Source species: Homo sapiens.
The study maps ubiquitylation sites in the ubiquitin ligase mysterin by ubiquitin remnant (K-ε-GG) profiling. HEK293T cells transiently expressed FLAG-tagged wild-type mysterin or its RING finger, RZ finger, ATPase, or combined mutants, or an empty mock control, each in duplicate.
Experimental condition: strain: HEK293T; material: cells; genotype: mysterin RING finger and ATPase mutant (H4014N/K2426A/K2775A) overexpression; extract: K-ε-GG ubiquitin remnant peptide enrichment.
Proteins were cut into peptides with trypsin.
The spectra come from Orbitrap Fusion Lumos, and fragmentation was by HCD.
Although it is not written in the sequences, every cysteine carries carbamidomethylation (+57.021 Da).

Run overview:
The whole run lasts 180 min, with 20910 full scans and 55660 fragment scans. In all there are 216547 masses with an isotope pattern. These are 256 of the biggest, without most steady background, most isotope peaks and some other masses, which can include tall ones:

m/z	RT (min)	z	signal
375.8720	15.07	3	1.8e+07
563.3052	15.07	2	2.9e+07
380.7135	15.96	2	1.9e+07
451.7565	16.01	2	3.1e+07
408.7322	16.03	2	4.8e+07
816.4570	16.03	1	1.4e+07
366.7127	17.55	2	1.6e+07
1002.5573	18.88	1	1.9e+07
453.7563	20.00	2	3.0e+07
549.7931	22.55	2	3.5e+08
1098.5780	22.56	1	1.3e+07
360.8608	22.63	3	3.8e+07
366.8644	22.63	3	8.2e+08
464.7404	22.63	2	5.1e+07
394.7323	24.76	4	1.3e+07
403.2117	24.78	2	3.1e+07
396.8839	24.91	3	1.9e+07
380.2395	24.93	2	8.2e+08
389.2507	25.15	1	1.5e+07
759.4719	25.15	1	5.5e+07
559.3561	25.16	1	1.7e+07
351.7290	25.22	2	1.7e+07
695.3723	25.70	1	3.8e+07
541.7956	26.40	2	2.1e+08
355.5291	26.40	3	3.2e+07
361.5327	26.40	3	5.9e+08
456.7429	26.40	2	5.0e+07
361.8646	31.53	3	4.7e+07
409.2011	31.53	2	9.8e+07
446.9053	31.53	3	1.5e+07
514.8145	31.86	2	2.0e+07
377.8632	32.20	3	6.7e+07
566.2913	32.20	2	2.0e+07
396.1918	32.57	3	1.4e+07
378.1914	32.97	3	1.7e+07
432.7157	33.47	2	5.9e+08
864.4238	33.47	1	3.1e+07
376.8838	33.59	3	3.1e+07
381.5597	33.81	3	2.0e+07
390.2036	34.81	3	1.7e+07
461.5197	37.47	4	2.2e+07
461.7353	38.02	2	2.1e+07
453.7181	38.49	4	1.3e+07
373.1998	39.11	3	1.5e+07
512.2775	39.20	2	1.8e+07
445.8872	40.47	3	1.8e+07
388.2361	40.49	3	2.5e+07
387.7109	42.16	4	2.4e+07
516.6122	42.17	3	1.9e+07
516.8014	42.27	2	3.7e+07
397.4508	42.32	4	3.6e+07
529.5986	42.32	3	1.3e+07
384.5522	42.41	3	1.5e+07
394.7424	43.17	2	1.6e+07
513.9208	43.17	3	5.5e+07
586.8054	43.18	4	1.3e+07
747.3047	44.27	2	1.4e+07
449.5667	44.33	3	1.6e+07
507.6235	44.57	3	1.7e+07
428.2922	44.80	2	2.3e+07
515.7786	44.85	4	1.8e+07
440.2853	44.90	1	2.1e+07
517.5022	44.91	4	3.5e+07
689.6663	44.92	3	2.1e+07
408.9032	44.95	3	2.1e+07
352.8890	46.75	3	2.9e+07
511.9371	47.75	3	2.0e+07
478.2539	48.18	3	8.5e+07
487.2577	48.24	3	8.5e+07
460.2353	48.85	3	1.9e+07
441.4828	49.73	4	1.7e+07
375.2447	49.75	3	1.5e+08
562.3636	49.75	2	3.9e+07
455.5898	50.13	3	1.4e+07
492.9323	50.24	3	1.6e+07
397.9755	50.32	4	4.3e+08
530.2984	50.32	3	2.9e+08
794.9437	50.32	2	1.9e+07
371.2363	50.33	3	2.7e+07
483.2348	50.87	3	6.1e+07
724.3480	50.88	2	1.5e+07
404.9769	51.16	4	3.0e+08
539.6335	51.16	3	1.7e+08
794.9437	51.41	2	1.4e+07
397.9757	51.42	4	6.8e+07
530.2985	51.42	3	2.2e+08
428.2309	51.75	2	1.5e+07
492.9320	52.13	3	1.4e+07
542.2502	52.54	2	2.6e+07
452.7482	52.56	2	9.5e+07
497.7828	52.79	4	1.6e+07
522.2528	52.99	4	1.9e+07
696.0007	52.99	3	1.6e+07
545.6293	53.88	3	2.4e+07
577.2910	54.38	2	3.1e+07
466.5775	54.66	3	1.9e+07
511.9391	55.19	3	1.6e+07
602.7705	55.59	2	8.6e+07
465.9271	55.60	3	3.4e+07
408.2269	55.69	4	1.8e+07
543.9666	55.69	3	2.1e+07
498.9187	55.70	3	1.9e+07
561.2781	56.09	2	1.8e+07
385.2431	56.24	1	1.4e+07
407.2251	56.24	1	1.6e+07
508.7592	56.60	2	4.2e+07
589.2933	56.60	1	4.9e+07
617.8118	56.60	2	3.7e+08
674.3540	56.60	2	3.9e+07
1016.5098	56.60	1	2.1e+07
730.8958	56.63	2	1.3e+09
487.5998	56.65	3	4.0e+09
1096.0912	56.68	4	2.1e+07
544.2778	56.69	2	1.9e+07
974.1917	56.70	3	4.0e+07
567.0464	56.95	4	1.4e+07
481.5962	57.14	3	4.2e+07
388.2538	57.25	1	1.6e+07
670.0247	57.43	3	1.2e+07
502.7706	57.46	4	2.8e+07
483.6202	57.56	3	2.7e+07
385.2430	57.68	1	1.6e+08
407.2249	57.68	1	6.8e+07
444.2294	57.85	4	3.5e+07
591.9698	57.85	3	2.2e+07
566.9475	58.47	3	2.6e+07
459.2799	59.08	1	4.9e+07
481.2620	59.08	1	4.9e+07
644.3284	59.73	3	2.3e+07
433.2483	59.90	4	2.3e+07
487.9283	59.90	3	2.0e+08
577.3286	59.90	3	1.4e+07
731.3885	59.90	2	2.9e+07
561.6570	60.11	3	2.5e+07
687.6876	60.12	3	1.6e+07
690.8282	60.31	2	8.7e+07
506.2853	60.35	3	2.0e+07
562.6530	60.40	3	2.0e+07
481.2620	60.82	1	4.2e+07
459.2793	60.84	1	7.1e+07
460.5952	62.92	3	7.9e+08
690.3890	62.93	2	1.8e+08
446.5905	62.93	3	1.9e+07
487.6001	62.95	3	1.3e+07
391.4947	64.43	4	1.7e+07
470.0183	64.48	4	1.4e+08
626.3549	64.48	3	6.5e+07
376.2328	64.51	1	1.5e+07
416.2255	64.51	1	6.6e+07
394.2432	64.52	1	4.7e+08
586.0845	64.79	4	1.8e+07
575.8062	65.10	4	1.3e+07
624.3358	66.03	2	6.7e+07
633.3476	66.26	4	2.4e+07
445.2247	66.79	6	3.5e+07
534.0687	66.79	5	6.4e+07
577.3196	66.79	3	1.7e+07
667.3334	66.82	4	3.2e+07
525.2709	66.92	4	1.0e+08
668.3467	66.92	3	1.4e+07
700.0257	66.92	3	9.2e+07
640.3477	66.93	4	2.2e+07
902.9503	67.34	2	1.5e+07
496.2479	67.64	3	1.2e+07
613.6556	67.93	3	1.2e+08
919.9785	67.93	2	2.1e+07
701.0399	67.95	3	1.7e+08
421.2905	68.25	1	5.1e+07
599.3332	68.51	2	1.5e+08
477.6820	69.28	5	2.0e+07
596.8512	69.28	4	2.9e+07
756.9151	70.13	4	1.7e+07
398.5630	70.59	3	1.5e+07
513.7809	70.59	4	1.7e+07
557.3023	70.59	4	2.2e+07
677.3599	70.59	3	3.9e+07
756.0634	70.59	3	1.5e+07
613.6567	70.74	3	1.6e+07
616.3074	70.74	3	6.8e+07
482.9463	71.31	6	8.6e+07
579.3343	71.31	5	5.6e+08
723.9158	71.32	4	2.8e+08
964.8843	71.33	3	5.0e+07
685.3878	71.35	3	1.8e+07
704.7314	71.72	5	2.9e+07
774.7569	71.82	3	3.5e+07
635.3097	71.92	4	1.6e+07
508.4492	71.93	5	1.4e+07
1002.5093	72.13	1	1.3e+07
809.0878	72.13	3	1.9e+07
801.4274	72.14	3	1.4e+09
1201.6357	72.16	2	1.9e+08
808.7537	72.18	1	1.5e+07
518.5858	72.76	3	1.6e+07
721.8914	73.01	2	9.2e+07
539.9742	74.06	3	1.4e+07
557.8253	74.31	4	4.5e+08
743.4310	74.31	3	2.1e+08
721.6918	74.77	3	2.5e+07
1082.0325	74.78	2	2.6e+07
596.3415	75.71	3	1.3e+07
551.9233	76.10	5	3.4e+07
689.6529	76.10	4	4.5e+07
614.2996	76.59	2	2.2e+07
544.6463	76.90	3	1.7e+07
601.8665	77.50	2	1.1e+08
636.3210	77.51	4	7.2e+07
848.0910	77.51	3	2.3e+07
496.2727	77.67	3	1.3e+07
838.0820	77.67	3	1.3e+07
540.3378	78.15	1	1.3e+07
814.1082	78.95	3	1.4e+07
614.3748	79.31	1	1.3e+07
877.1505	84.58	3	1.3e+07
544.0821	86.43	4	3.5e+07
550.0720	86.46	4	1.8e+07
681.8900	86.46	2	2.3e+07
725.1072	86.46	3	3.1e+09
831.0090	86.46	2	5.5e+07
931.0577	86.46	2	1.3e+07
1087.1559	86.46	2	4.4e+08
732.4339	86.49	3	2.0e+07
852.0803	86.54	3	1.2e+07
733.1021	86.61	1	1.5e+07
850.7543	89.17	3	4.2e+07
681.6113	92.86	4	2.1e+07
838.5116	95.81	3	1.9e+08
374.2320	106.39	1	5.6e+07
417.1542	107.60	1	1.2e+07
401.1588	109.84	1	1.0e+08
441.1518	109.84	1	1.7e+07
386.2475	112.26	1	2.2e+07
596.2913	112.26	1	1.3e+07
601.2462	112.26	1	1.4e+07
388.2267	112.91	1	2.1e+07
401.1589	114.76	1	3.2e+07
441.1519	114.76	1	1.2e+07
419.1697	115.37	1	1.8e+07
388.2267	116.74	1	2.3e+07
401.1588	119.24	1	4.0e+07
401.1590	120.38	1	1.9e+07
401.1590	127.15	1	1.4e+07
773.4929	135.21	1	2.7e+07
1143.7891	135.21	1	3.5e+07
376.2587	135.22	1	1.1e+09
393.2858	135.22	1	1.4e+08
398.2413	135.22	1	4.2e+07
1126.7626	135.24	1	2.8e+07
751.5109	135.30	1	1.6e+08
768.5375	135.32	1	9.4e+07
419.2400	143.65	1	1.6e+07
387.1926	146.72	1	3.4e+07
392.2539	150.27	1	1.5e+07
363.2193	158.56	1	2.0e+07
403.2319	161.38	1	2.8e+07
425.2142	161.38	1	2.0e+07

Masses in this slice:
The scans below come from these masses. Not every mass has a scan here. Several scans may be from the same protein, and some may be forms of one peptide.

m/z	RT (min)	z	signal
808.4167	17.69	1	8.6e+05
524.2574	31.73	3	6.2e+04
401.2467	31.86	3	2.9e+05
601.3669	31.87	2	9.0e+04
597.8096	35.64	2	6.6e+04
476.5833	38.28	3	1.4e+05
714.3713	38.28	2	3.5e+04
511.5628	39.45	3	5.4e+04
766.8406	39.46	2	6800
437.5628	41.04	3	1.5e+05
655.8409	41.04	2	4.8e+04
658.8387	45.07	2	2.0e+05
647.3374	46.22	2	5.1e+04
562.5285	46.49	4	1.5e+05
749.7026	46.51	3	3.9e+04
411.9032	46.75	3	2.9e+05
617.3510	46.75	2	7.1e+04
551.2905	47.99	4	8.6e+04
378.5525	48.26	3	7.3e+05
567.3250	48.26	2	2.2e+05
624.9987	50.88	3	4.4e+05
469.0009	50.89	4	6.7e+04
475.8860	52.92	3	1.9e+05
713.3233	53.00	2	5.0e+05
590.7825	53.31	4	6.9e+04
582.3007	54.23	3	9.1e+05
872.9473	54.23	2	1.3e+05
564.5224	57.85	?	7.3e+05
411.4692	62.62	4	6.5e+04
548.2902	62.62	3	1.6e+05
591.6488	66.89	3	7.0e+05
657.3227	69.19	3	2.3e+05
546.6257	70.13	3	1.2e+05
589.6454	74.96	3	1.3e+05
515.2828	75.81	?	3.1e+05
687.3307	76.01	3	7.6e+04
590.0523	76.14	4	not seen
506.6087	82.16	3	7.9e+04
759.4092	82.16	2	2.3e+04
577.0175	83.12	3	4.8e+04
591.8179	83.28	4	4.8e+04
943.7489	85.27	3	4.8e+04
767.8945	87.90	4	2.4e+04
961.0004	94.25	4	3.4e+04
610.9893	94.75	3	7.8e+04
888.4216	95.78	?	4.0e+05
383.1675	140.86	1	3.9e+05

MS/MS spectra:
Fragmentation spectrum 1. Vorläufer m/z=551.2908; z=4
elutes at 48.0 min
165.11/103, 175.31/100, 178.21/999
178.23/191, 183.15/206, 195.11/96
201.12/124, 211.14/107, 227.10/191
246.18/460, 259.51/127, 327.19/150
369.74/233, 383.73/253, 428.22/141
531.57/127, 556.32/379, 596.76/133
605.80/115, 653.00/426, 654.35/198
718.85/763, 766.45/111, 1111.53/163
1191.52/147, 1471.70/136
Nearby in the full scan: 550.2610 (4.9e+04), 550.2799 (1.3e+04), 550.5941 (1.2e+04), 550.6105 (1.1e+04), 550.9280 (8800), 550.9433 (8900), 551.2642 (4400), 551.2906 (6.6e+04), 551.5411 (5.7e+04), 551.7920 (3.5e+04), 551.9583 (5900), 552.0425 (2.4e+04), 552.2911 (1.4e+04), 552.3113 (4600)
Fragment ions: 183.15 [PL-CO internal], 201.12 [VT internal], 211.14 [PL internal], 227.10 [PE internal], 246.18 [y2], 327.19 [b6^2], 383.73 [b7^2], 428.22 [b4], 556.32 [b5], 605.80 [y10^2], 653.00 [b17^3], 654.35 [b12^2], 718.85 [y12^2], 766.45 [b7], 1111.53 [y9]
Assignment: RSPSKPLPEVTDEYKNDVK
Match probability: 0.90
Source protein: Lupus La protein (SSB, P05455)

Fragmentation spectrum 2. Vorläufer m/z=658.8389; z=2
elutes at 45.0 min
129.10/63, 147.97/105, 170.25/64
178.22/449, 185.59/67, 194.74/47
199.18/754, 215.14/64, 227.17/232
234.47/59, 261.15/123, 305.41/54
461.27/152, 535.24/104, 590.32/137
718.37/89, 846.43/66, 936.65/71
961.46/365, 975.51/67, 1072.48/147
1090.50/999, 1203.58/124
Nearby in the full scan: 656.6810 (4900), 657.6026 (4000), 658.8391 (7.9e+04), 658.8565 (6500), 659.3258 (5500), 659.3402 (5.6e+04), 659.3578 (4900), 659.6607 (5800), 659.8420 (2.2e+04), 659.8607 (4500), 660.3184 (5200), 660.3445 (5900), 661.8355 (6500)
Fragment ions: 129.10 [y1-H2O], 199.18 [a2], 227.17 [b2], 261.15 [y2], 461.27 [y4], 590.32 [y5], 718.37 [y6], 846.43 [y7], 961.46 [y8], 1072.48 [y9-H2O], 1090.50 [y9], 1203.58 [y10]
Assignment: IIEDQQESLNK
Match probability: 0.99
Source protein: Lupus La protein (SSB, P05455)

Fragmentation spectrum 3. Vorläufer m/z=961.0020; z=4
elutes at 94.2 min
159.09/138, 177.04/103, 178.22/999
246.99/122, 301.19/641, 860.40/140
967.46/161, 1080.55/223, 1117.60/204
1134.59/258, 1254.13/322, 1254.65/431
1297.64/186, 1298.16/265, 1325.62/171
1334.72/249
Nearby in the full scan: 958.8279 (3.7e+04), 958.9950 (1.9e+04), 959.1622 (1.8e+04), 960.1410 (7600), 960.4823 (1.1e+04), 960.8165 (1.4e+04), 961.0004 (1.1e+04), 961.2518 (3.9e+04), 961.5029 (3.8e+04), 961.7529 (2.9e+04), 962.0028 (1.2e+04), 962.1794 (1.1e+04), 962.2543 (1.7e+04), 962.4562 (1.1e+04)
Fragment ions: 301.19 [y3], 967.46 [y9], 1080.55 [y10], 1134.59 [b11], 1254.13 [y23^2], 1297.64 [y24^2], 1334.72 [b13]
Assignment: KPAFNLSAFGTLSPSLGNSSILK[GG]TSQLGDSPFYPGK
Match probability: 0.60
Source protein: Nuclear pore complex protein Nup153 (NUP153, P49790), if the peptide is right

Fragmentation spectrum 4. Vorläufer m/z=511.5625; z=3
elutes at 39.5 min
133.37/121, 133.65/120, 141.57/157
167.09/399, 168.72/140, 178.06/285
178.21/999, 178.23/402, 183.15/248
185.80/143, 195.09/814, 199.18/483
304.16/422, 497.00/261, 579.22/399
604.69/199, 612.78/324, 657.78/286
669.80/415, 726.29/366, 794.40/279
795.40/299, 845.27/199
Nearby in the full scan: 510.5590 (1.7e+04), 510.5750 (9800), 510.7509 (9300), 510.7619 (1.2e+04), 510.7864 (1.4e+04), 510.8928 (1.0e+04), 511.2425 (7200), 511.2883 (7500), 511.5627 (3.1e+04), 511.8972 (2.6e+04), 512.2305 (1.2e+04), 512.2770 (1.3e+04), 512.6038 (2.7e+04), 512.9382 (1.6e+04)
Fragment ions: 167.09 [a2], 195.09 [b2], 304.16 [y2], 579.22 [y4], 669.80 [y9^2], 726.29 [y5]
Assignment: GHPLCK[GG]FCDER
Match probability: 0.90
Source protein: E3 ubiquitin-protein ligase ZNF598 (ZNF598, Q86UK7)

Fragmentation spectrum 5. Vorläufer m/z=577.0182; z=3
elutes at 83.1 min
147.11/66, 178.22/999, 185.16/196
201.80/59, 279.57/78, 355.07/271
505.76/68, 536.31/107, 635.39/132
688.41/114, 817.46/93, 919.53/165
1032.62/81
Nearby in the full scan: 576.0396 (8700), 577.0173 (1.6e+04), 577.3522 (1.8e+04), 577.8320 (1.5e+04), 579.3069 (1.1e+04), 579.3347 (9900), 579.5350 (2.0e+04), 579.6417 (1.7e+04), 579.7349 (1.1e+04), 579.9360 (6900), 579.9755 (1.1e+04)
Fragment ions: 147.11 [y1], 185.16 [a2], 536.31 [y3], 635.39 [y4], 919.53 [y7], 1032.62 [y8]
Assignment: VISGVLQLGNIVFK[GG]K
Match probability: 0.90
Source protein: Myosin-9 (MYH9, P35579)

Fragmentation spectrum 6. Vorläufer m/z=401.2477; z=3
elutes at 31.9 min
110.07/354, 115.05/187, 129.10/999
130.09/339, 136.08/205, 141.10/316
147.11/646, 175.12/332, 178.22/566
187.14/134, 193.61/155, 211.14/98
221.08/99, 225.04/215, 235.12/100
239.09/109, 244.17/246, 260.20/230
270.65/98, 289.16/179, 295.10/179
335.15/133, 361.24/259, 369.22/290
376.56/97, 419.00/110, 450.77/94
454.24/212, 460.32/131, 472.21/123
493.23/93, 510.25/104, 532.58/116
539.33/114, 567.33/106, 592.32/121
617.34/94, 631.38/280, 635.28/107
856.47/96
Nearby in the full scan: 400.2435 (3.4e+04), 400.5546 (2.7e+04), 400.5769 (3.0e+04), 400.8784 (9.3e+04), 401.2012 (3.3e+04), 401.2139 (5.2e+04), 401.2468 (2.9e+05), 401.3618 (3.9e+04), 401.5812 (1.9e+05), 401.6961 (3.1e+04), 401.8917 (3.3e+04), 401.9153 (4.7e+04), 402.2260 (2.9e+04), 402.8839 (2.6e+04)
Fragment ions: 129.10 [y1-H2O], 130.09 [y1-NH3], 147.11 [y1], 211.14 [b2-NH3], 260.20 [y2], 361.24 [y3], 460.32 [y4], 631.38 [y6]
Assignment: KVTK[GG]GNVTIK
Match probability: 0.85
Other candidates: K[GG]VTKGNVTIK [0.10]
The doubt is over which residue is modified.
Source protein: ADP-ribosylation factor-like protein 8B (ARL8B, Q9NVJ2)

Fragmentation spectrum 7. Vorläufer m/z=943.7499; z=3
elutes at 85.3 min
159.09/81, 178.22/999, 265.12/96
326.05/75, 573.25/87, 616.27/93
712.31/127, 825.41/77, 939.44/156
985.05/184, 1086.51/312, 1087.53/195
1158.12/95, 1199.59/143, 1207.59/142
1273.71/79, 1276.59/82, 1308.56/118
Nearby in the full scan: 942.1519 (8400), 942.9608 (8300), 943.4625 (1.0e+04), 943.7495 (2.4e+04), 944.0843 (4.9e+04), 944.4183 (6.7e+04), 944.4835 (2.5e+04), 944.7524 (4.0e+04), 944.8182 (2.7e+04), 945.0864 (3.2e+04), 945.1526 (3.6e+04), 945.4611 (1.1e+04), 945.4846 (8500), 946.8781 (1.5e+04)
Fragment ions: 712.31 [y6], 825.41 [y7], 939.44 [y8], 1086.51 [y9], 1199.59 [y10]
Assignment: NEK[GG]CNENYTTDFIFNLYSEEGK
Match probability: 0.60
Source protein: ATP-dependent 6-phosphofructokinase, muscle type (PFKM, P08237), if the peptide is right

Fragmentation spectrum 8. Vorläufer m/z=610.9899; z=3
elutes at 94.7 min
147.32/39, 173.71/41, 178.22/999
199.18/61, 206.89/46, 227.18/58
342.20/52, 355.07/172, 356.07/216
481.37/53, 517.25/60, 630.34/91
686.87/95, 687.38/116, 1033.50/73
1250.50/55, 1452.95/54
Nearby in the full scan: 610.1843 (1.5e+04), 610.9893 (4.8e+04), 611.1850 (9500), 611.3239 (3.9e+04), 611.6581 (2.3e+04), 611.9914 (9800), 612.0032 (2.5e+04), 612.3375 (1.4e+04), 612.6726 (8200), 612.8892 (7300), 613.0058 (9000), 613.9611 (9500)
Fragment ions: 517.25 [y8^2], 630.34 [y10^2], 686.87 [y11^2], 687.38 [y11^2+i], 1033.50 [y8]
Assignment: ETDLLILFKDDYFAK
Match probability: 0.60
Source protein: Lupus La protein (SSB, P05455), if the peptide is right

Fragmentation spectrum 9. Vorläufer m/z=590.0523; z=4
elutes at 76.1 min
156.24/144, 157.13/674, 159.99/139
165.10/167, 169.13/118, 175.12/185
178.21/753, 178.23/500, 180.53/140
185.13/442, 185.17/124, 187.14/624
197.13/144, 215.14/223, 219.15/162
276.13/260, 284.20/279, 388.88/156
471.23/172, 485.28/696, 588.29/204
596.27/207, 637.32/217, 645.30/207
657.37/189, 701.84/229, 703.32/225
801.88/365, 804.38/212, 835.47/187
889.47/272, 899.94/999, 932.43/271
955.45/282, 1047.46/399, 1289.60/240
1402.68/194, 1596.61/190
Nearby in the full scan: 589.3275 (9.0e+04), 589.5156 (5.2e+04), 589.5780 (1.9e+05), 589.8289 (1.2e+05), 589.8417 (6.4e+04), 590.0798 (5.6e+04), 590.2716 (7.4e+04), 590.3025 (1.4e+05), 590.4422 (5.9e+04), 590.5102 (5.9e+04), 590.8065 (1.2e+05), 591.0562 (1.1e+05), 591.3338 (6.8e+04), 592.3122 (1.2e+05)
Fragment ions: 157.13 [a2], 169.13 [PV-CO internal], 175.12 [y1], 185.13 [b2], 197.13 [PV internal], 284.20 [b3], 588.29 [y4], 645.30 [y9^2], 701.84 [y10^2], 703.32 [y5], 801.88 [y12^2], 804.38 [y6], 899.94 [y14^2], 932.43 [y7], 955.45 [y15-NH3^2], 1047.46 [y8], 1289.60 [y9], 1402.68 [y10]
Assignment: ALVFQPVAELK[GG]DQTDFEHR
Match probability: 0.99
Source protein: ATP-dependent 6-phosphofructokinase, muscle type (PFKM, P08237)

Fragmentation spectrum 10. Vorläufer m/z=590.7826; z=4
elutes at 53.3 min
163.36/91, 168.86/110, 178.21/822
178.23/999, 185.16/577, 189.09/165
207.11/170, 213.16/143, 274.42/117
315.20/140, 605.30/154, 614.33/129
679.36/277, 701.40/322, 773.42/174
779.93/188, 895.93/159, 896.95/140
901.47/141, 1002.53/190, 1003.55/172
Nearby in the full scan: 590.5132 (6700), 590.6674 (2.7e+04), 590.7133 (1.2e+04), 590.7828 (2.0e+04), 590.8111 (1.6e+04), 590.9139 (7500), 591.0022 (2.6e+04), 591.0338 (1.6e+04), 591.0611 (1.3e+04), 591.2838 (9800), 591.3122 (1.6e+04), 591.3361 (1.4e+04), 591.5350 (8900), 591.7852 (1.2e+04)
Fragment ions: 189.09 [b2], 315.20 [y3], 895.93 [y15^2]
Assignment: STFSFSMTKPSEK[GG]ESEQPAK
Match probability: 0.35
Other candidates: STFSFSMTK[GG]PSEKESEQPAK [0.25]
The doubt is over which residue is modified.
Source protein: Nuclear pore complex protein Nup153 (NUP153, P49790), if the peptide is right

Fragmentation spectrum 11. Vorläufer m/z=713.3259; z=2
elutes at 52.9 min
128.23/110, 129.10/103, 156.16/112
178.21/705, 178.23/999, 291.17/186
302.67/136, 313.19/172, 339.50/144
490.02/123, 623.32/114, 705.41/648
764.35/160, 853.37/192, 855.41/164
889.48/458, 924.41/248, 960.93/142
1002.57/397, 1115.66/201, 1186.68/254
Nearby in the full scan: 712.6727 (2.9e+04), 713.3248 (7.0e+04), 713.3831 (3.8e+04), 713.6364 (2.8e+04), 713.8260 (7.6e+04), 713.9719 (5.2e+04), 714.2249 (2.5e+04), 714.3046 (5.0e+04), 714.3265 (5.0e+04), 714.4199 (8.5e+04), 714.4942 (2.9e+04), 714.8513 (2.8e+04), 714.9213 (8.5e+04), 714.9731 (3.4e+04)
Fragment ions: 129.10 [y1-H2O], 291.17 [y3], 853.37 [y7], 924.41 [y8]
Assignment: MGAK[GG]AMNWMSGK
Match probability: 0.90
Source protein: ATP-dependent 6-phosphofructokinase, muscle type (PFKM, P08237)

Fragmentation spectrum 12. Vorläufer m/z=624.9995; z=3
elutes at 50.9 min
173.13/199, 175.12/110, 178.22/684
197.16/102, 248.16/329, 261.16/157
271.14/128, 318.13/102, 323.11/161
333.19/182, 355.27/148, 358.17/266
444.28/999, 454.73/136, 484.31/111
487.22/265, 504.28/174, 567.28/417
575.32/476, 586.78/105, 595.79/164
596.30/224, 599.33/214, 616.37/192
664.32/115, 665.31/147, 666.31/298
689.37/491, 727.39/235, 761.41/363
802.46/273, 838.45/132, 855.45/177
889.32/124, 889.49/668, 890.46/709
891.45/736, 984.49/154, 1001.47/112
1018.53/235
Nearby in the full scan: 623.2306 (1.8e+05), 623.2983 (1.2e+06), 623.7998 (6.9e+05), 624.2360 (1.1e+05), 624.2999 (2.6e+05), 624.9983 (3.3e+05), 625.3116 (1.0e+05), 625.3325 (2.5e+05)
Fragment ions: 333.19 [y2], 355.27 [b3], 484.31 [b4], 575.32 [y3], 599.33 [b5], 689.37 [y4], 727.39 [b6], 802.46 [y5], 855.45 [b7], 889.49 [y6], 984.49 [b8], 1018.53 [y7]
Assignment: KIIEDQQESLNK[GG]WK
Match probability: 0.99
Source protein: Lupus La protein (SSB, P05455)

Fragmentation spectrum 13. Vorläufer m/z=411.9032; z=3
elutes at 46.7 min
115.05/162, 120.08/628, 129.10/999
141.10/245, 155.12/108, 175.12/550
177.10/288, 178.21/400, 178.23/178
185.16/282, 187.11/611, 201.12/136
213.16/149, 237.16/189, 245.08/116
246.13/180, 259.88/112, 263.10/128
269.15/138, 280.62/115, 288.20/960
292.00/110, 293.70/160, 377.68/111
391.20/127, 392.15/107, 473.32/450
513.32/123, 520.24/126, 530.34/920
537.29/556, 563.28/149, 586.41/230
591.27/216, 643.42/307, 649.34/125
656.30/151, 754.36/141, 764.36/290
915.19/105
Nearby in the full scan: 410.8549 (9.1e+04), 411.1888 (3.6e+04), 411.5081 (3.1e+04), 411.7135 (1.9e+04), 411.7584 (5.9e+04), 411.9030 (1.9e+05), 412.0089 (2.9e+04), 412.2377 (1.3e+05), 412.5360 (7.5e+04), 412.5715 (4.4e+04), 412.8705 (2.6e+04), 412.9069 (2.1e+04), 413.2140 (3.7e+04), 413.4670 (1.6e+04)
Fragment ions: 120.08 [imm F], 175.12 [y1], 288.20 [y2], 391.20 [b3], 392.15 [FDE internal], 513.32 [y3-NH3], 520.24 [b4], 530.34 [y3], 591.27 [b5], 643.42 [y4]
Assignment: KFDEALK[GG]LR
Match probability: 0.99
Source protein: ATP-dependent 6-phosphofructokinase, muscle type (PFKM, P08237)

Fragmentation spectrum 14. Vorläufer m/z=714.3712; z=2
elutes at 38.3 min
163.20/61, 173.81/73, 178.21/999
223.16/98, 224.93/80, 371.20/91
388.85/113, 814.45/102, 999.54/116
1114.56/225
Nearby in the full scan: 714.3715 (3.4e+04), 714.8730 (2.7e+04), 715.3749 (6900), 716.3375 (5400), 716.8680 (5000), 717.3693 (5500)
Fragment ions: 814.45 [y7], 999.54 [y9], 1114.56 [y10]
Assignment: AK[GG]DANNGNLQLR
Match probability: 0.90
Source protein: Lupus La protein (SSB, P05455)

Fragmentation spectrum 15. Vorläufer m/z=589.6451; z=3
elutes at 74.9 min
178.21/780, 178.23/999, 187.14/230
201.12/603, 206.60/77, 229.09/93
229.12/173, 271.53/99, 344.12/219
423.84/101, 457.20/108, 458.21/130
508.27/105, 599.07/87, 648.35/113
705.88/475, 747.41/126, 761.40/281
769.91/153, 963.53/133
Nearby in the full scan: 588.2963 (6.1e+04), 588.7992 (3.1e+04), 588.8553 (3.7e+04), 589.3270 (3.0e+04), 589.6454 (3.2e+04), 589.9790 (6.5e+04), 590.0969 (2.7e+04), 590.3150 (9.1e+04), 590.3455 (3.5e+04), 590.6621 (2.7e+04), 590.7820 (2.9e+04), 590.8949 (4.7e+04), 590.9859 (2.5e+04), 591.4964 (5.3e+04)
Fragment ions: 201.12 [a2], 229.12 [b2], 648.35 [y4], 705.88 [y11^2], 761.40 [y12-NH3^2], 769.91 [y12^2]
Assignment: DLQANVEHLVQK[GG]MK
Match probability: 0.85
Source protein: ATP-dependent 6-phosphofructokinase, muscle type (PFKM, P08237)

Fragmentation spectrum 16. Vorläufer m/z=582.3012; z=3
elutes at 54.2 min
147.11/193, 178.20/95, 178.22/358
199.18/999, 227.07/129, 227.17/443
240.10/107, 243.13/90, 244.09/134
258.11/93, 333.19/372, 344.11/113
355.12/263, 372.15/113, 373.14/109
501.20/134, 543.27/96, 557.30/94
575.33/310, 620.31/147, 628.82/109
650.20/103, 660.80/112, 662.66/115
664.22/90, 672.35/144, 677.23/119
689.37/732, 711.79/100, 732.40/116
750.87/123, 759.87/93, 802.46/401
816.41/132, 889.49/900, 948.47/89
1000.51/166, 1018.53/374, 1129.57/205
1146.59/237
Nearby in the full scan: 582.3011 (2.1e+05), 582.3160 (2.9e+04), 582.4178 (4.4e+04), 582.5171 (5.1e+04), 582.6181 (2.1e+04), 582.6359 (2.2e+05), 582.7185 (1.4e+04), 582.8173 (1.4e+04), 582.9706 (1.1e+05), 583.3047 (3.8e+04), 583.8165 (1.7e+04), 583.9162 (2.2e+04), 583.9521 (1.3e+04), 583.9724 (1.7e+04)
Against scan 12, this peptide measures about 128.09 Da lighter. The peaks in common include that scan's y2, y3, y4, y5, y6 and y7. Moved by the same mass: scan 12's b3 to 227.17 (b2 here).
Fragment ions: 147.11 [y1], 199.18 [a2], 227.17 [b2], 240.10 [QE-H2O internal], 243.13 [IE internal], 244.09 [DQ internal], 258.11 [QE internal], 333.19 [y2], 355.12 [EDQ-H2O internal], 372.15 [DQQ internal], 373.14 [EDQ internal], 501.20 [EDQQ internal], 543.27 [NK[GG]W internal], 557.30 [SLNK[GG] internal], 575.33 [y3], 689.37 [y4], 802.46 [y5], 816.41 [y12^2], 889.49 [y6], 1018.53 [y7], 1129.57 [y8-NH3], 1146.59 [y8]
Assignment: IIEDQQESLNK[GG]WK
Match probability: 0.99
Source protein: Lupus La protein (SSB, P05455)

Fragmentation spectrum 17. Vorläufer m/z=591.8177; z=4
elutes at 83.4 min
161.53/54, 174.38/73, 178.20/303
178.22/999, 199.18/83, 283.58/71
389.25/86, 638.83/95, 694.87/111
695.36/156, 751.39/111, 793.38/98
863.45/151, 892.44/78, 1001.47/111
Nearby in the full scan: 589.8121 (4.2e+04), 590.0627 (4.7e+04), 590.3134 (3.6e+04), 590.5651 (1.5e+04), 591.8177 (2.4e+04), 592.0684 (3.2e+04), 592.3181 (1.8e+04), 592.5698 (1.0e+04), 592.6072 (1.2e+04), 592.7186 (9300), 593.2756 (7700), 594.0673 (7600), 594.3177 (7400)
Fragment ions: 389.25 [y2], 694.87 [y10^2], 751.39 [y11^2], 863.45 [b7]
Assignment: YKETDLLILFKDDYFAK[GG]K
Match probability: 0.50
Other candidates: YKETDLLILFK[GG]DDYFAKK [0.05]
The doubt is over which residue is modified.
Source protein: Lupus La protein (SSB, P05455), if the peptide is right

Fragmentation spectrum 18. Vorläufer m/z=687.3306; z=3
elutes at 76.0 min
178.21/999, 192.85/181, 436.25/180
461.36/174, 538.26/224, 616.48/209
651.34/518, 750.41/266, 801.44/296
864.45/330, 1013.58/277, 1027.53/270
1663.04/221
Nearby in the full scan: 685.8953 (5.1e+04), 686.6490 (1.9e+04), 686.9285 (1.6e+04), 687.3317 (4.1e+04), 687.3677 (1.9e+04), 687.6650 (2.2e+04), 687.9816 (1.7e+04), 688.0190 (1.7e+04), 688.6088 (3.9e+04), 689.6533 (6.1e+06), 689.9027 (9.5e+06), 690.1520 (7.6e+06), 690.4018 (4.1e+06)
Fragment ions: 538.26 [y4], 651.34 [y5], 750.41 [y6], 864.45 [y7], 1027.53 [y8]
Assignment: VM[Oxidation]NK[GG]DQWYNVLEFSR isolated at M+1
Match probability: 0.90
Source protein: DCN1-like protein 5 (DCUN1D5, Q9BTE7)

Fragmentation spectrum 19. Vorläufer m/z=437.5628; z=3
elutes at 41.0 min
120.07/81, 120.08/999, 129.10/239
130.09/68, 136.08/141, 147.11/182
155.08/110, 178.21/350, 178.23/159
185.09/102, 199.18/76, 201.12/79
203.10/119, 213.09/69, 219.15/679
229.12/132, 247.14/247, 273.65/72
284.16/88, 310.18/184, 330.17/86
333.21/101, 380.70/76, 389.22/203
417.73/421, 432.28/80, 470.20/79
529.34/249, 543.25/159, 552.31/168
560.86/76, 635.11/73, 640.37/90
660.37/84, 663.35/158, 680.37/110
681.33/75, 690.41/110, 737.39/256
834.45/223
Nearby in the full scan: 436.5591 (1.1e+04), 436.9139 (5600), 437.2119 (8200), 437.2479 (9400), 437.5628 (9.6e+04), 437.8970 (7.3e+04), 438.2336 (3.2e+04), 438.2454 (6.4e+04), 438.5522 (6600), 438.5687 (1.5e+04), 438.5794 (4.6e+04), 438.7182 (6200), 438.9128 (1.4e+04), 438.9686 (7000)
Fragment ions: 120.08 [imm F], 129.10 [y1-H2O], 130.09 [y1-NH3], 136.08 [imm Y], 147.11 [y1], 155.08 [PG internal], 201.12 [VE-CO internal], 219.15 [a2], 229.12 [VE internal], 247.14 [b2], 310.18 [y2], 330.17 [VET internal], 417.73 [y6^2], 552.31 [y3], 663.35 [y4-NH3], 680.37 [y4], 737.39 [y5], 834.45 [y6]
Assignment: FVETPGQK[GG]YK
Match probability: 0.99
Source protein: Lupus La protein (SSB, P05455)

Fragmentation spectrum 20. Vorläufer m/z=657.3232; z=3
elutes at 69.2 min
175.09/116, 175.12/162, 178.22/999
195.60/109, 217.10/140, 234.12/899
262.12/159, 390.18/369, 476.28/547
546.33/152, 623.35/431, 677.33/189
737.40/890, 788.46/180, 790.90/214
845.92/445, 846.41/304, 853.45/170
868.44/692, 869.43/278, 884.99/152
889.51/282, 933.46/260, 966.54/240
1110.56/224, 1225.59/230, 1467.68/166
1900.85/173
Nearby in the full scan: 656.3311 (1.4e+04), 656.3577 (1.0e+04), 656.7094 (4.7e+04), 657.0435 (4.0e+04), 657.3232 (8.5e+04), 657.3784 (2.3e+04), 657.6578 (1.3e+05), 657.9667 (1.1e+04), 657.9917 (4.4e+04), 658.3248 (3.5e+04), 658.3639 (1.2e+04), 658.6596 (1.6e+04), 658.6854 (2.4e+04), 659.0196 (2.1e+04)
Fragment ions: 175.12 [y1], 234.12 [a2], 262.12 [b2], 390.18 [b3], 476.28 [y4], 623.35 [y5], 677.33 [y10^2], 737.40 [y6], 790.90 [y12^2], 845.92 [y13-H2O^2], 846.41 [y13-NH3^2], 868.44 [y7], 1110.56 [y8], 1225.59 [y9], 1467.68 [y11]
Assignment: NFQLNQDK[GG]MNFSTLR
Match probability: 0.99
Source protein: Proteasome maturation protein (POMP, Q9Y244)

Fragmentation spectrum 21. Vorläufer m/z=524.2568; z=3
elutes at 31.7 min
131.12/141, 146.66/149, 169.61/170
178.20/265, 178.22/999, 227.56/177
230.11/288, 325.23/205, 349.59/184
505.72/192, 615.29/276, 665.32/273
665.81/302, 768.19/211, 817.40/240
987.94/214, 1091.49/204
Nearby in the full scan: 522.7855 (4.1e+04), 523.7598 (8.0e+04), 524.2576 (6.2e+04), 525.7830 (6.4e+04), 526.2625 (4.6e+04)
Fragment ions: 665.32 [y9^2], 1091.49 [y7]
Assignment: LQTHCYK[GG]VHDR
Match probability: 0.60
Source protein: Non-structural maintenance of chromosomes element 1 homolog (NSMCE1, Q8WV22), if the peptide is right

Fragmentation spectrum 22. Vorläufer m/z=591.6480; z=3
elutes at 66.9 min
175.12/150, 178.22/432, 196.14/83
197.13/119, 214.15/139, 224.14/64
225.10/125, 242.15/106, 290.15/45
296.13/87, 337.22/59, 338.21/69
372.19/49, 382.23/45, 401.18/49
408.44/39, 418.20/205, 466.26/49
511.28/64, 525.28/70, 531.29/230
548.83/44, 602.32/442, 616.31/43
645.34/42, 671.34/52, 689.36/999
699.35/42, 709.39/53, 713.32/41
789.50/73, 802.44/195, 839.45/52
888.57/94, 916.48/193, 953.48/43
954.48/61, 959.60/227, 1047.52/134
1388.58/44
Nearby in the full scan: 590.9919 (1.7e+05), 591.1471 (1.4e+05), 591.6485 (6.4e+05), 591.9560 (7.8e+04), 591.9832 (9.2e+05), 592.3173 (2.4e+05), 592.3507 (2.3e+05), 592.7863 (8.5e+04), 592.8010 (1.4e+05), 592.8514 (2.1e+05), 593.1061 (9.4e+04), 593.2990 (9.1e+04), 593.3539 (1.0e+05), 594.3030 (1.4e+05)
Fragment ions: 175.12 [y1], 214.15 [a2], 224.14 [b2-H2O], 242.15 [b2], 290.15 [y2], 337.22 [b3-H2O], 338.21 [b3-NH3], 372.19 [EK[GG] internal], 401.18 [y3-NH3], 418.20 [y3], 466.26 [b4-H2O], 531.29 [y4], 602.32 [y5], 616.31 [IEK[GG]M internal], 645.34 [y10^2], 671.34 [y6-H2O], 689.36 [y6], 709.39 [b5-NH3], 802.44 [y7], 839.45 [b6-H2O], 916.48 [y8], 953.48 [b7-H2O], 954.48 [b7-NH3], 1047.52 [y9]
Assignment: QLIEK[GG]MNLSAIQDR
Match probability: 0.99
Source protein: ADP-ribosylation factor-like protein 8B (ARL8B, Q9NVJ2)

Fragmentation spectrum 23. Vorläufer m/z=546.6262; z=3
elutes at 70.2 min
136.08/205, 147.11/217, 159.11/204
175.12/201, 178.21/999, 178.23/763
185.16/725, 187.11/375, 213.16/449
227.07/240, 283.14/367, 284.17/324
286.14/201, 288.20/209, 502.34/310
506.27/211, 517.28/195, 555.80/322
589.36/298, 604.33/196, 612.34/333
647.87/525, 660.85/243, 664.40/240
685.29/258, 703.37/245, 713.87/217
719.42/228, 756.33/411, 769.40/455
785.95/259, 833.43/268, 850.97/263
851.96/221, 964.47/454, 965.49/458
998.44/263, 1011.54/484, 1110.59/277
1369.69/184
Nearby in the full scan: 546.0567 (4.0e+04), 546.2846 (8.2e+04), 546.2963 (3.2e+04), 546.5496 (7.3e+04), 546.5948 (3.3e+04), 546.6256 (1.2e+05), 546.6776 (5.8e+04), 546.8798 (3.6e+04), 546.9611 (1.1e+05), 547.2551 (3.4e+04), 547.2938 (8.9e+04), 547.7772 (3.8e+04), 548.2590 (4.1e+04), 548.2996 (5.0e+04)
Fragment ions: 147.11 [y1], 227.07 [b2-H2O], 284.17 [y2], 286.14 [DVA internal], 506.27 [y7^2], 555.80 [y8^2], 612.34 [y9^2], 647.87 [y10^2], 769.40 [y6], 1011.54 [y7], 1110.59 [y8]
Assignment: [Acetyl]-SDVAIVK[GG]EGWLHK
Match probability: 0.99
Source protein: RAC-alpha serine/threonine-protein kinase (AKT1, P31749)

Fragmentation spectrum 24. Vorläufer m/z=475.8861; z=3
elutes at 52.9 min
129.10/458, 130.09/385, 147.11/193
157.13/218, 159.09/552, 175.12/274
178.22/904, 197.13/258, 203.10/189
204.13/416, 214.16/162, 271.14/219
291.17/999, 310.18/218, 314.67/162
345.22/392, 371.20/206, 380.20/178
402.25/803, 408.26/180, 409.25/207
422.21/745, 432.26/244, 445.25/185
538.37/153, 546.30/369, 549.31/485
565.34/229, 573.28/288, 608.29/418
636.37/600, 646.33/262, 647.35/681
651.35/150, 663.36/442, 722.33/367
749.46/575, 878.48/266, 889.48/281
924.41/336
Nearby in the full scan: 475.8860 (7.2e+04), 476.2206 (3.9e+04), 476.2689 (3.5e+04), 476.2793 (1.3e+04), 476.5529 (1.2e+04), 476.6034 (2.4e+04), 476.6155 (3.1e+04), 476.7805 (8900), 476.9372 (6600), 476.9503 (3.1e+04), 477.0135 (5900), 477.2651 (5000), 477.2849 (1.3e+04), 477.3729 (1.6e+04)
Fragment ions: 129.10 [y1-H2O], 130.09 [y1-NH3], 147.11 [y1], 159.09 [imm W], 204.13 [y2], 291.17 [y3], 371.20 [GAK[GG] internal], 422.21 [y4], 573.28 [b5], 608.29 [y5], 722.33 [y6], 924.41 [y8]
Assignment: MGAK[GG]AMNWMSGK
Match probability: 0.99
Source protein: ATP-dependent 6-phosphofructokinase, muscle type (PFKM, P08237)

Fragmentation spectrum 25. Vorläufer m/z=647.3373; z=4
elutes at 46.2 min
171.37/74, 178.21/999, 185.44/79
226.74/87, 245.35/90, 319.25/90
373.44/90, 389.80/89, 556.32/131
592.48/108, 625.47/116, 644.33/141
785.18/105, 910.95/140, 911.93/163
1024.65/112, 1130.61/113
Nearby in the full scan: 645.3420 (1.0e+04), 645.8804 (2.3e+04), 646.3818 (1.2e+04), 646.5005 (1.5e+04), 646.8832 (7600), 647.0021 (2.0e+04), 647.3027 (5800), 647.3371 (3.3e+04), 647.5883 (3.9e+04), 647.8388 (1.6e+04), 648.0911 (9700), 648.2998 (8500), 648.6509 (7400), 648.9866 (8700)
Fragment ions: 556.32 [b5], 910.95 [y14^2]
Assignment: RSPSKPLPEVTDEYK[GG]NDVKNR
Match probability: 0.35
Other candidates: RSPSKPLPEVTDEYKNDVK[GG]NR [0.25]
The doubt is over which residue is modified.
Source protein: Lupus La protein (SSB, P05455), if the peptide is right

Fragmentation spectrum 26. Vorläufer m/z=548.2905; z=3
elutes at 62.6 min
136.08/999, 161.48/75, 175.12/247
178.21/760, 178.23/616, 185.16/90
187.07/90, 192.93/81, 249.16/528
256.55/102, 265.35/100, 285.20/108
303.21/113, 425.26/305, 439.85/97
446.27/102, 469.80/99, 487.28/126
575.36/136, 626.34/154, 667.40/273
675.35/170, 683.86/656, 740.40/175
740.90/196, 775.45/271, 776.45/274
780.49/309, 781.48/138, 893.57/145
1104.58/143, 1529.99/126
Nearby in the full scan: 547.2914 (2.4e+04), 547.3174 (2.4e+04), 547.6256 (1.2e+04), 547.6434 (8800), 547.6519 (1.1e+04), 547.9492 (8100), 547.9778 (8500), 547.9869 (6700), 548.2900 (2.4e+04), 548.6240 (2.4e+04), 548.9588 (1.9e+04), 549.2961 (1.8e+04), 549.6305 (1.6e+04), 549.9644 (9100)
Fragment ions: 136.08 [imm Y], 175.12 [y1], 249.16 [a2], 425.26 [y3], 626.34 [y9^2], 667.40 [y4], 675.35 [y10-NH3^2], 683.86 [y10^2], 740.40 [y11^2], 740.90 [y11^2+i], 780.49 [y5], 893.57 [y6]
Assignment: YLDNDELLK[GG]HLR
Match probability: 0.99
Source protein: E3 ubiquitin-protein ligase ZNF598 (ZNF598, Q86UK7)

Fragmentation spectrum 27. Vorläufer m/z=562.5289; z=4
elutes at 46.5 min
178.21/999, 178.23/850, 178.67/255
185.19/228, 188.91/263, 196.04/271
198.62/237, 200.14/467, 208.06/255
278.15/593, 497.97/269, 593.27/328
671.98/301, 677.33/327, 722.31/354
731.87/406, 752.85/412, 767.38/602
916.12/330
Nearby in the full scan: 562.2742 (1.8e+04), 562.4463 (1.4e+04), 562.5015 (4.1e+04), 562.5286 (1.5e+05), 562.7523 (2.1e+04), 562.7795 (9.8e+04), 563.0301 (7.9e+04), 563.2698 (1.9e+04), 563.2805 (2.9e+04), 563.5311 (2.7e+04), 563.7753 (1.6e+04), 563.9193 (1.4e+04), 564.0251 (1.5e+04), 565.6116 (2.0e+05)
Fragment ions: 200.14 [b2], 278.15 [y2], 722.31 [y6], 731.87 [y11^2], 767.38 [y12^2]
Assignment: AKQEQEAK[GG]QKLEEDAEMK
Match probability: 0.85
Source protein: Lupus La protein (SSB, P05455)

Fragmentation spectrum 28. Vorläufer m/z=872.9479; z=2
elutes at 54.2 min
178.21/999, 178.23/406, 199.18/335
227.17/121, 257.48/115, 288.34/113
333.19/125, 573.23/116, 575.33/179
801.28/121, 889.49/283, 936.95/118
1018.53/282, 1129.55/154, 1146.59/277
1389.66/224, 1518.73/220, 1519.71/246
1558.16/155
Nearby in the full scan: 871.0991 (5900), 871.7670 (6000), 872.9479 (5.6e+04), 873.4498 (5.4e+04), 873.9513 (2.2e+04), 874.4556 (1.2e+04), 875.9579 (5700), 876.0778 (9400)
The same neutral mass as scan 16, in a different charge state and at about the same time. The peaks in common include that scan's b2, y2, y3, y6, y7 and y8.
Fragment ions: 199.18 [a2], 227.17 [b2], 333.19 [y2], 575.33 [y3], 889.49 [y6], 1018.53 [y7], 1129.55 [y8-NH3], 1146.59 [y8], 1389.66 [y10], 1518.73 [y11]
Assignment: IIEDQQESLNK[GG]WK
Match probability: 0.98
Source protein: Lupus La protein (SSB, P05455)

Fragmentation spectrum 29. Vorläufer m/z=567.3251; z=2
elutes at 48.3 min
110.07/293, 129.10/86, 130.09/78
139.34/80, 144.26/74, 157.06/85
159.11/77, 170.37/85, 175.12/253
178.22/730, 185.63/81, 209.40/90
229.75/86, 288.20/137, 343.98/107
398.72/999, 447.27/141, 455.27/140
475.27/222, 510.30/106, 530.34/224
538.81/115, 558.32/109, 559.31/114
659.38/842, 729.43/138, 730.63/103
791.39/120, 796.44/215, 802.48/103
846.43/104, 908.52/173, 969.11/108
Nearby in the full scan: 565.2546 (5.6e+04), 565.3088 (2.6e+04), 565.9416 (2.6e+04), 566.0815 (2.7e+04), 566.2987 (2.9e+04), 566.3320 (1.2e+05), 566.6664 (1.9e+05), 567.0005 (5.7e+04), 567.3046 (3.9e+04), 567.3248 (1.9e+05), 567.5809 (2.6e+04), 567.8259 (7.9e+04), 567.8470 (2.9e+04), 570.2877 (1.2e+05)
Fragment ions: 110.07 [imm H], 175.12 [y1], 288.20 [y2], 398.72 [y5^2], 447.27 [a4], 455.27 [y6^2], 475.27 [b4], 530.34 [y3], 558.32 [precursor-H2O^2], 659.38 [y4], 796.44 [y5]
Assignment: [Gln->pyro-Glu]-QLLHEK[GG]IR
Match probability: 0.99
Source protein: ATP-binding cassette sub-family E member 1 (ABCE1, P61221)

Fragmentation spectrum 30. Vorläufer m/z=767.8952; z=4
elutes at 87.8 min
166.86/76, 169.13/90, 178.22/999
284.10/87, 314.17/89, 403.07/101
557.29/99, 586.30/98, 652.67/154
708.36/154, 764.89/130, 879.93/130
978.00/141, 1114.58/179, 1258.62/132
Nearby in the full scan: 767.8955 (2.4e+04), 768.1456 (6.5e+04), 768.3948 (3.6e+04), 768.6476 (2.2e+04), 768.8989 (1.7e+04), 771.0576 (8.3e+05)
Fragment ions: 557.29 [b6], 708.36 [y13^2], 764.89 [y14^2], 879.93 [y16^2], 978.00 [y18^2], 1114.58 [b10]
Assignment: GLGSELK[GG]DSIPVTELSASGPFESHDLLR
Match probability: 0.60
Source protein: Proteasome maturation protein (POMP, Q9Y244), if the peptide is right

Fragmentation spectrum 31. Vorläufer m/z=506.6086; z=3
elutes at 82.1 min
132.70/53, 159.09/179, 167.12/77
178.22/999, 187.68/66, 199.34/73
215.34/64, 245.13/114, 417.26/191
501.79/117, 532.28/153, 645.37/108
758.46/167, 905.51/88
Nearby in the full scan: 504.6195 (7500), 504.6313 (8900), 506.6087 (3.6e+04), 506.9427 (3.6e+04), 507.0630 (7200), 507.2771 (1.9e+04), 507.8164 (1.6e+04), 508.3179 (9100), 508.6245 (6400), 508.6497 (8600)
Fragment ions: 159.09 [imm W], 245.13 [PF internal], 417.26 [y2], 501.79 [y7^2], 532.28 [y3], 645.37 [y4], 758.46 [y5], 905.51 [y6]
Assignment: ESLWPFLIDK[GG]R
Match probability: 0.99
Source protein: Methionine adenosyltransferase 2 subunit beta (MAT2B, Q9NZL9)

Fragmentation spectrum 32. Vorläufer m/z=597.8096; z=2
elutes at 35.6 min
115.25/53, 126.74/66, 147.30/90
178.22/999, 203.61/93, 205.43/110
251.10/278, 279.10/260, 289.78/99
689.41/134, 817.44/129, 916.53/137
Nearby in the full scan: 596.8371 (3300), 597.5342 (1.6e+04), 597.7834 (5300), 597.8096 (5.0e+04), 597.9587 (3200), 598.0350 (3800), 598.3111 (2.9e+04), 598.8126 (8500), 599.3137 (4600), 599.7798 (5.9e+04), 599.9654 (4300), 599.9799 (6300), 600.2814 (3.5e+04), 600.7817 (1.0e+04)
Fragment ions: 251.10 [a2], 279.10 [b2], 689.41 [y5], 817.44 [y6], 916.53 [y7]
Assignment: DYVQK[GG]AQTK
Match probability: 0.80
Other candidates: DYVQKAQTK[GG] [0.10]
The doubt is over which residue is modified.
Source protein: Myosin-9 (MYH9, P35579) (or a close relative)

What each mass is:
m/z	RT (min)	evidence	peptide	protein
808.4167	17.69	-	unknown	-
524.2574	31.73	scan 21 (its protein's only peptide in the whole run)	LQTHCYK[GG]VHDR (uncertain)	NSMCE1, if the peptide is right (rests on one peptide)
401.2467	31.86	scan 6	KVTK[GG]GNVTIK (site uncertain)	ARL8B
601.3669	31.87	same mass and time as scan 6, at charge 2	KVTK[GG]GNVTIK (site uncertain)	ARL8B
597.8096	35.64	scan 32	DYVQK[GG]AQTK (site uncertain)	MYH9 (or a close relative)
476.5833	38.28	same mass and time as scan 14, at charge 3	AK[GG]DANNGNLQLR	SSB
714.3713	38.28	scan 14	AK[GG]DANNGNLQLR	SSB
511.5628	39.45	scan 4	GHPLCK[GG]FCDER	ZNF598
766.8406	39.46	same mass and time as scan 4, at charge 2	GHPLCK[GG]FCDER	ZNF598
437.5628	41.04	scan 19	FVETPGQK[GG]YK	SSB
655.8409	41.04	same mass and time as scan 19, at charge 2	FVETPGQK[GG]YK	SSB
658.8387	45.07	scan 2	IIEDQQESLNK	SSB
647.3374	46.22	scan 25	RSPSKPLPEVTDEYK[GG]NDVKNR (only a guess)	SSB, if the peptide is right
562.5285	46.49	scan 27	AKQEQEAK[GG]QKLEEDAEMK	SSB
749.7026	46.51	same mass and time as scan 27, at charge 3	AKQEQEAK[GG]QKLEEDAEMK	SSB
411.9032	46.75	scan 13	KFDEALK[GG]LR	PFKM
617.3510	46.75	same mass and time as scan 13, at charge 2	KFDEALK[GG]LR	PFKM
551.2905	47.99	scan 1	RSPSKPLPEVTDEYKNDVK	SSB
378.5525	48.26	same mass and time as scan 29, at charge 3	[Gln->pyro-Glu]-QLLHEK[GG]IR	ABCE1
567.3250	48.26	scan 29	[Gln->pyro-Glu]-QLLHEK[GG]IR	ABCE1
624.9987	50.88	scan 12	KIIEDQQESLNK[GG]WK	SSB
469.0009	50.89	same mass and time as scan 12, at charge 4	KIIEDQQESLNK[GG]WK	SSB
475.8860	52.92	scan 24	MGAK[GG]AMNWMSGK	PFKM
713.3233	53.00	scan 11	MGAK[GG]AMNWMSGK	PFKM
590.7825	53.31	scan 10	STFSFSMTKPSEK[GG]ESEQPAK (only a guess)	NUP153, if the peptide is right
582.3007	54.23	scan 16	IIEDQQESLNK[GG]WK	SSB
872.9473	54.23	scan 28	IIEDQQESLNK[GG]WK	SSB
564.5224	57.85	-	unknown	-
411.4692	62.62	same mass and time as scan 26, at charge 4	YLDNDELLK[GG]HLR	ZNF598
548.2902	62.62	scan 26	YLDNDELLK[GG]HLR	ZNF598
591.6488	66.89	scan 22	QLIEK[GG]MNLSAIQDR	ARL8B
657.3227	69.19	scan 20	NFQLNQDK[GG]MNFSTLR	POMP
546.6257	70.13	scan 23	[Acetyl]-SDVAIVK[GG]EGWLHK	AKT1
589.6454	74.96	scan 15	DLQANVEHLVQK[GG]MK	PFKM
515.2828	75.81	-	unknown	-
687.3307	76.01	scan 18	VM[Oxidation]NK[GG]DQWYNVLEFSR isolated at M+1	DCUN1D5
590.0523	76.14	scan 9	ALVFQPVAELK[GG]DQTDFEHR	PFKM
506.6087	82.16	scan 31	ESLWPFLIDK[GG]R	MAT2B
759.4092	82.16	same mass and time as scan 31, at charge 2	ESLWPFLIDK[GG]R	MAT2B
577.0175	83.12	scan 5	VISGVLQLGNIVFK[GG]K	MYH9
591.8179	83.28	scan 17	YKETDLLILFKDDYFAK[GG]K (uncertain)	SSB, if the peptide is right
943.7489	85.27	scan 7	NEK[GG]CNENYTTDFIFNLYSEEGK (uncertain)	PFKM, if the peptide is right
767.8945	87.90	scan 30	GLGSELK[GG]DSIPVTELSASGPFESHDLLR (uncertain)	POMP, if the peptide is right
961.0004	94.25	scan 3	KPAFNLSAFGTLSPSLGNSSILK[GG]TSQLGDSPFYPGK (uncertain)	NUP153, if the peptide is right
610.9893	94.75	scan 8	ETDLLILFKDDYFAK (uncertain)	SSB, if the peptide is right
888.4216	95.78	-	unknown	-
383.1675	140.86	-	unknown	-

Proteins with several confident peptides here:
- Scans 1, 2, 12, 14, 16, 19, 27 and 28: 7 peptides of Lupus La protein (SSB, P05455). These scans cover residues 91-109, 167-176, 207-224, 286-297 and 317-330 of its 408 residues. Scans 8, 17 and 25 may belong here too.
- Scans 4 and 26: 2 peptides of E3 ubiquitin-protein ligase ZNF598 (ZNF598, Q86UK7). These scans cover residues 185-207 of its 904 residues.
- Scans 5 and 32: 2 peptides of Myosin-9 (MYH9, P35579). These scans cover residues 342-356 and 399-407 of its 1960 residues. 1 of the peptides could also come from a close relative.
- Scans 6 and 22: 2 peptides of ADP-ribosylation factor-like protein 8B (ARL8B, Q9NVJ2). These scans cover residues 59-68 and 142-155 of its 186 residues.
- Scans 9, 11, 13, 15 and 24: 4 peptides of ATP-dependent 6-phosphofructokinase, muscle type (PFKM, P08237). These scans cover residues 366-374, 604-617, 679-690 and 717-735 of its 780 residues. Scan 7 may belong here too.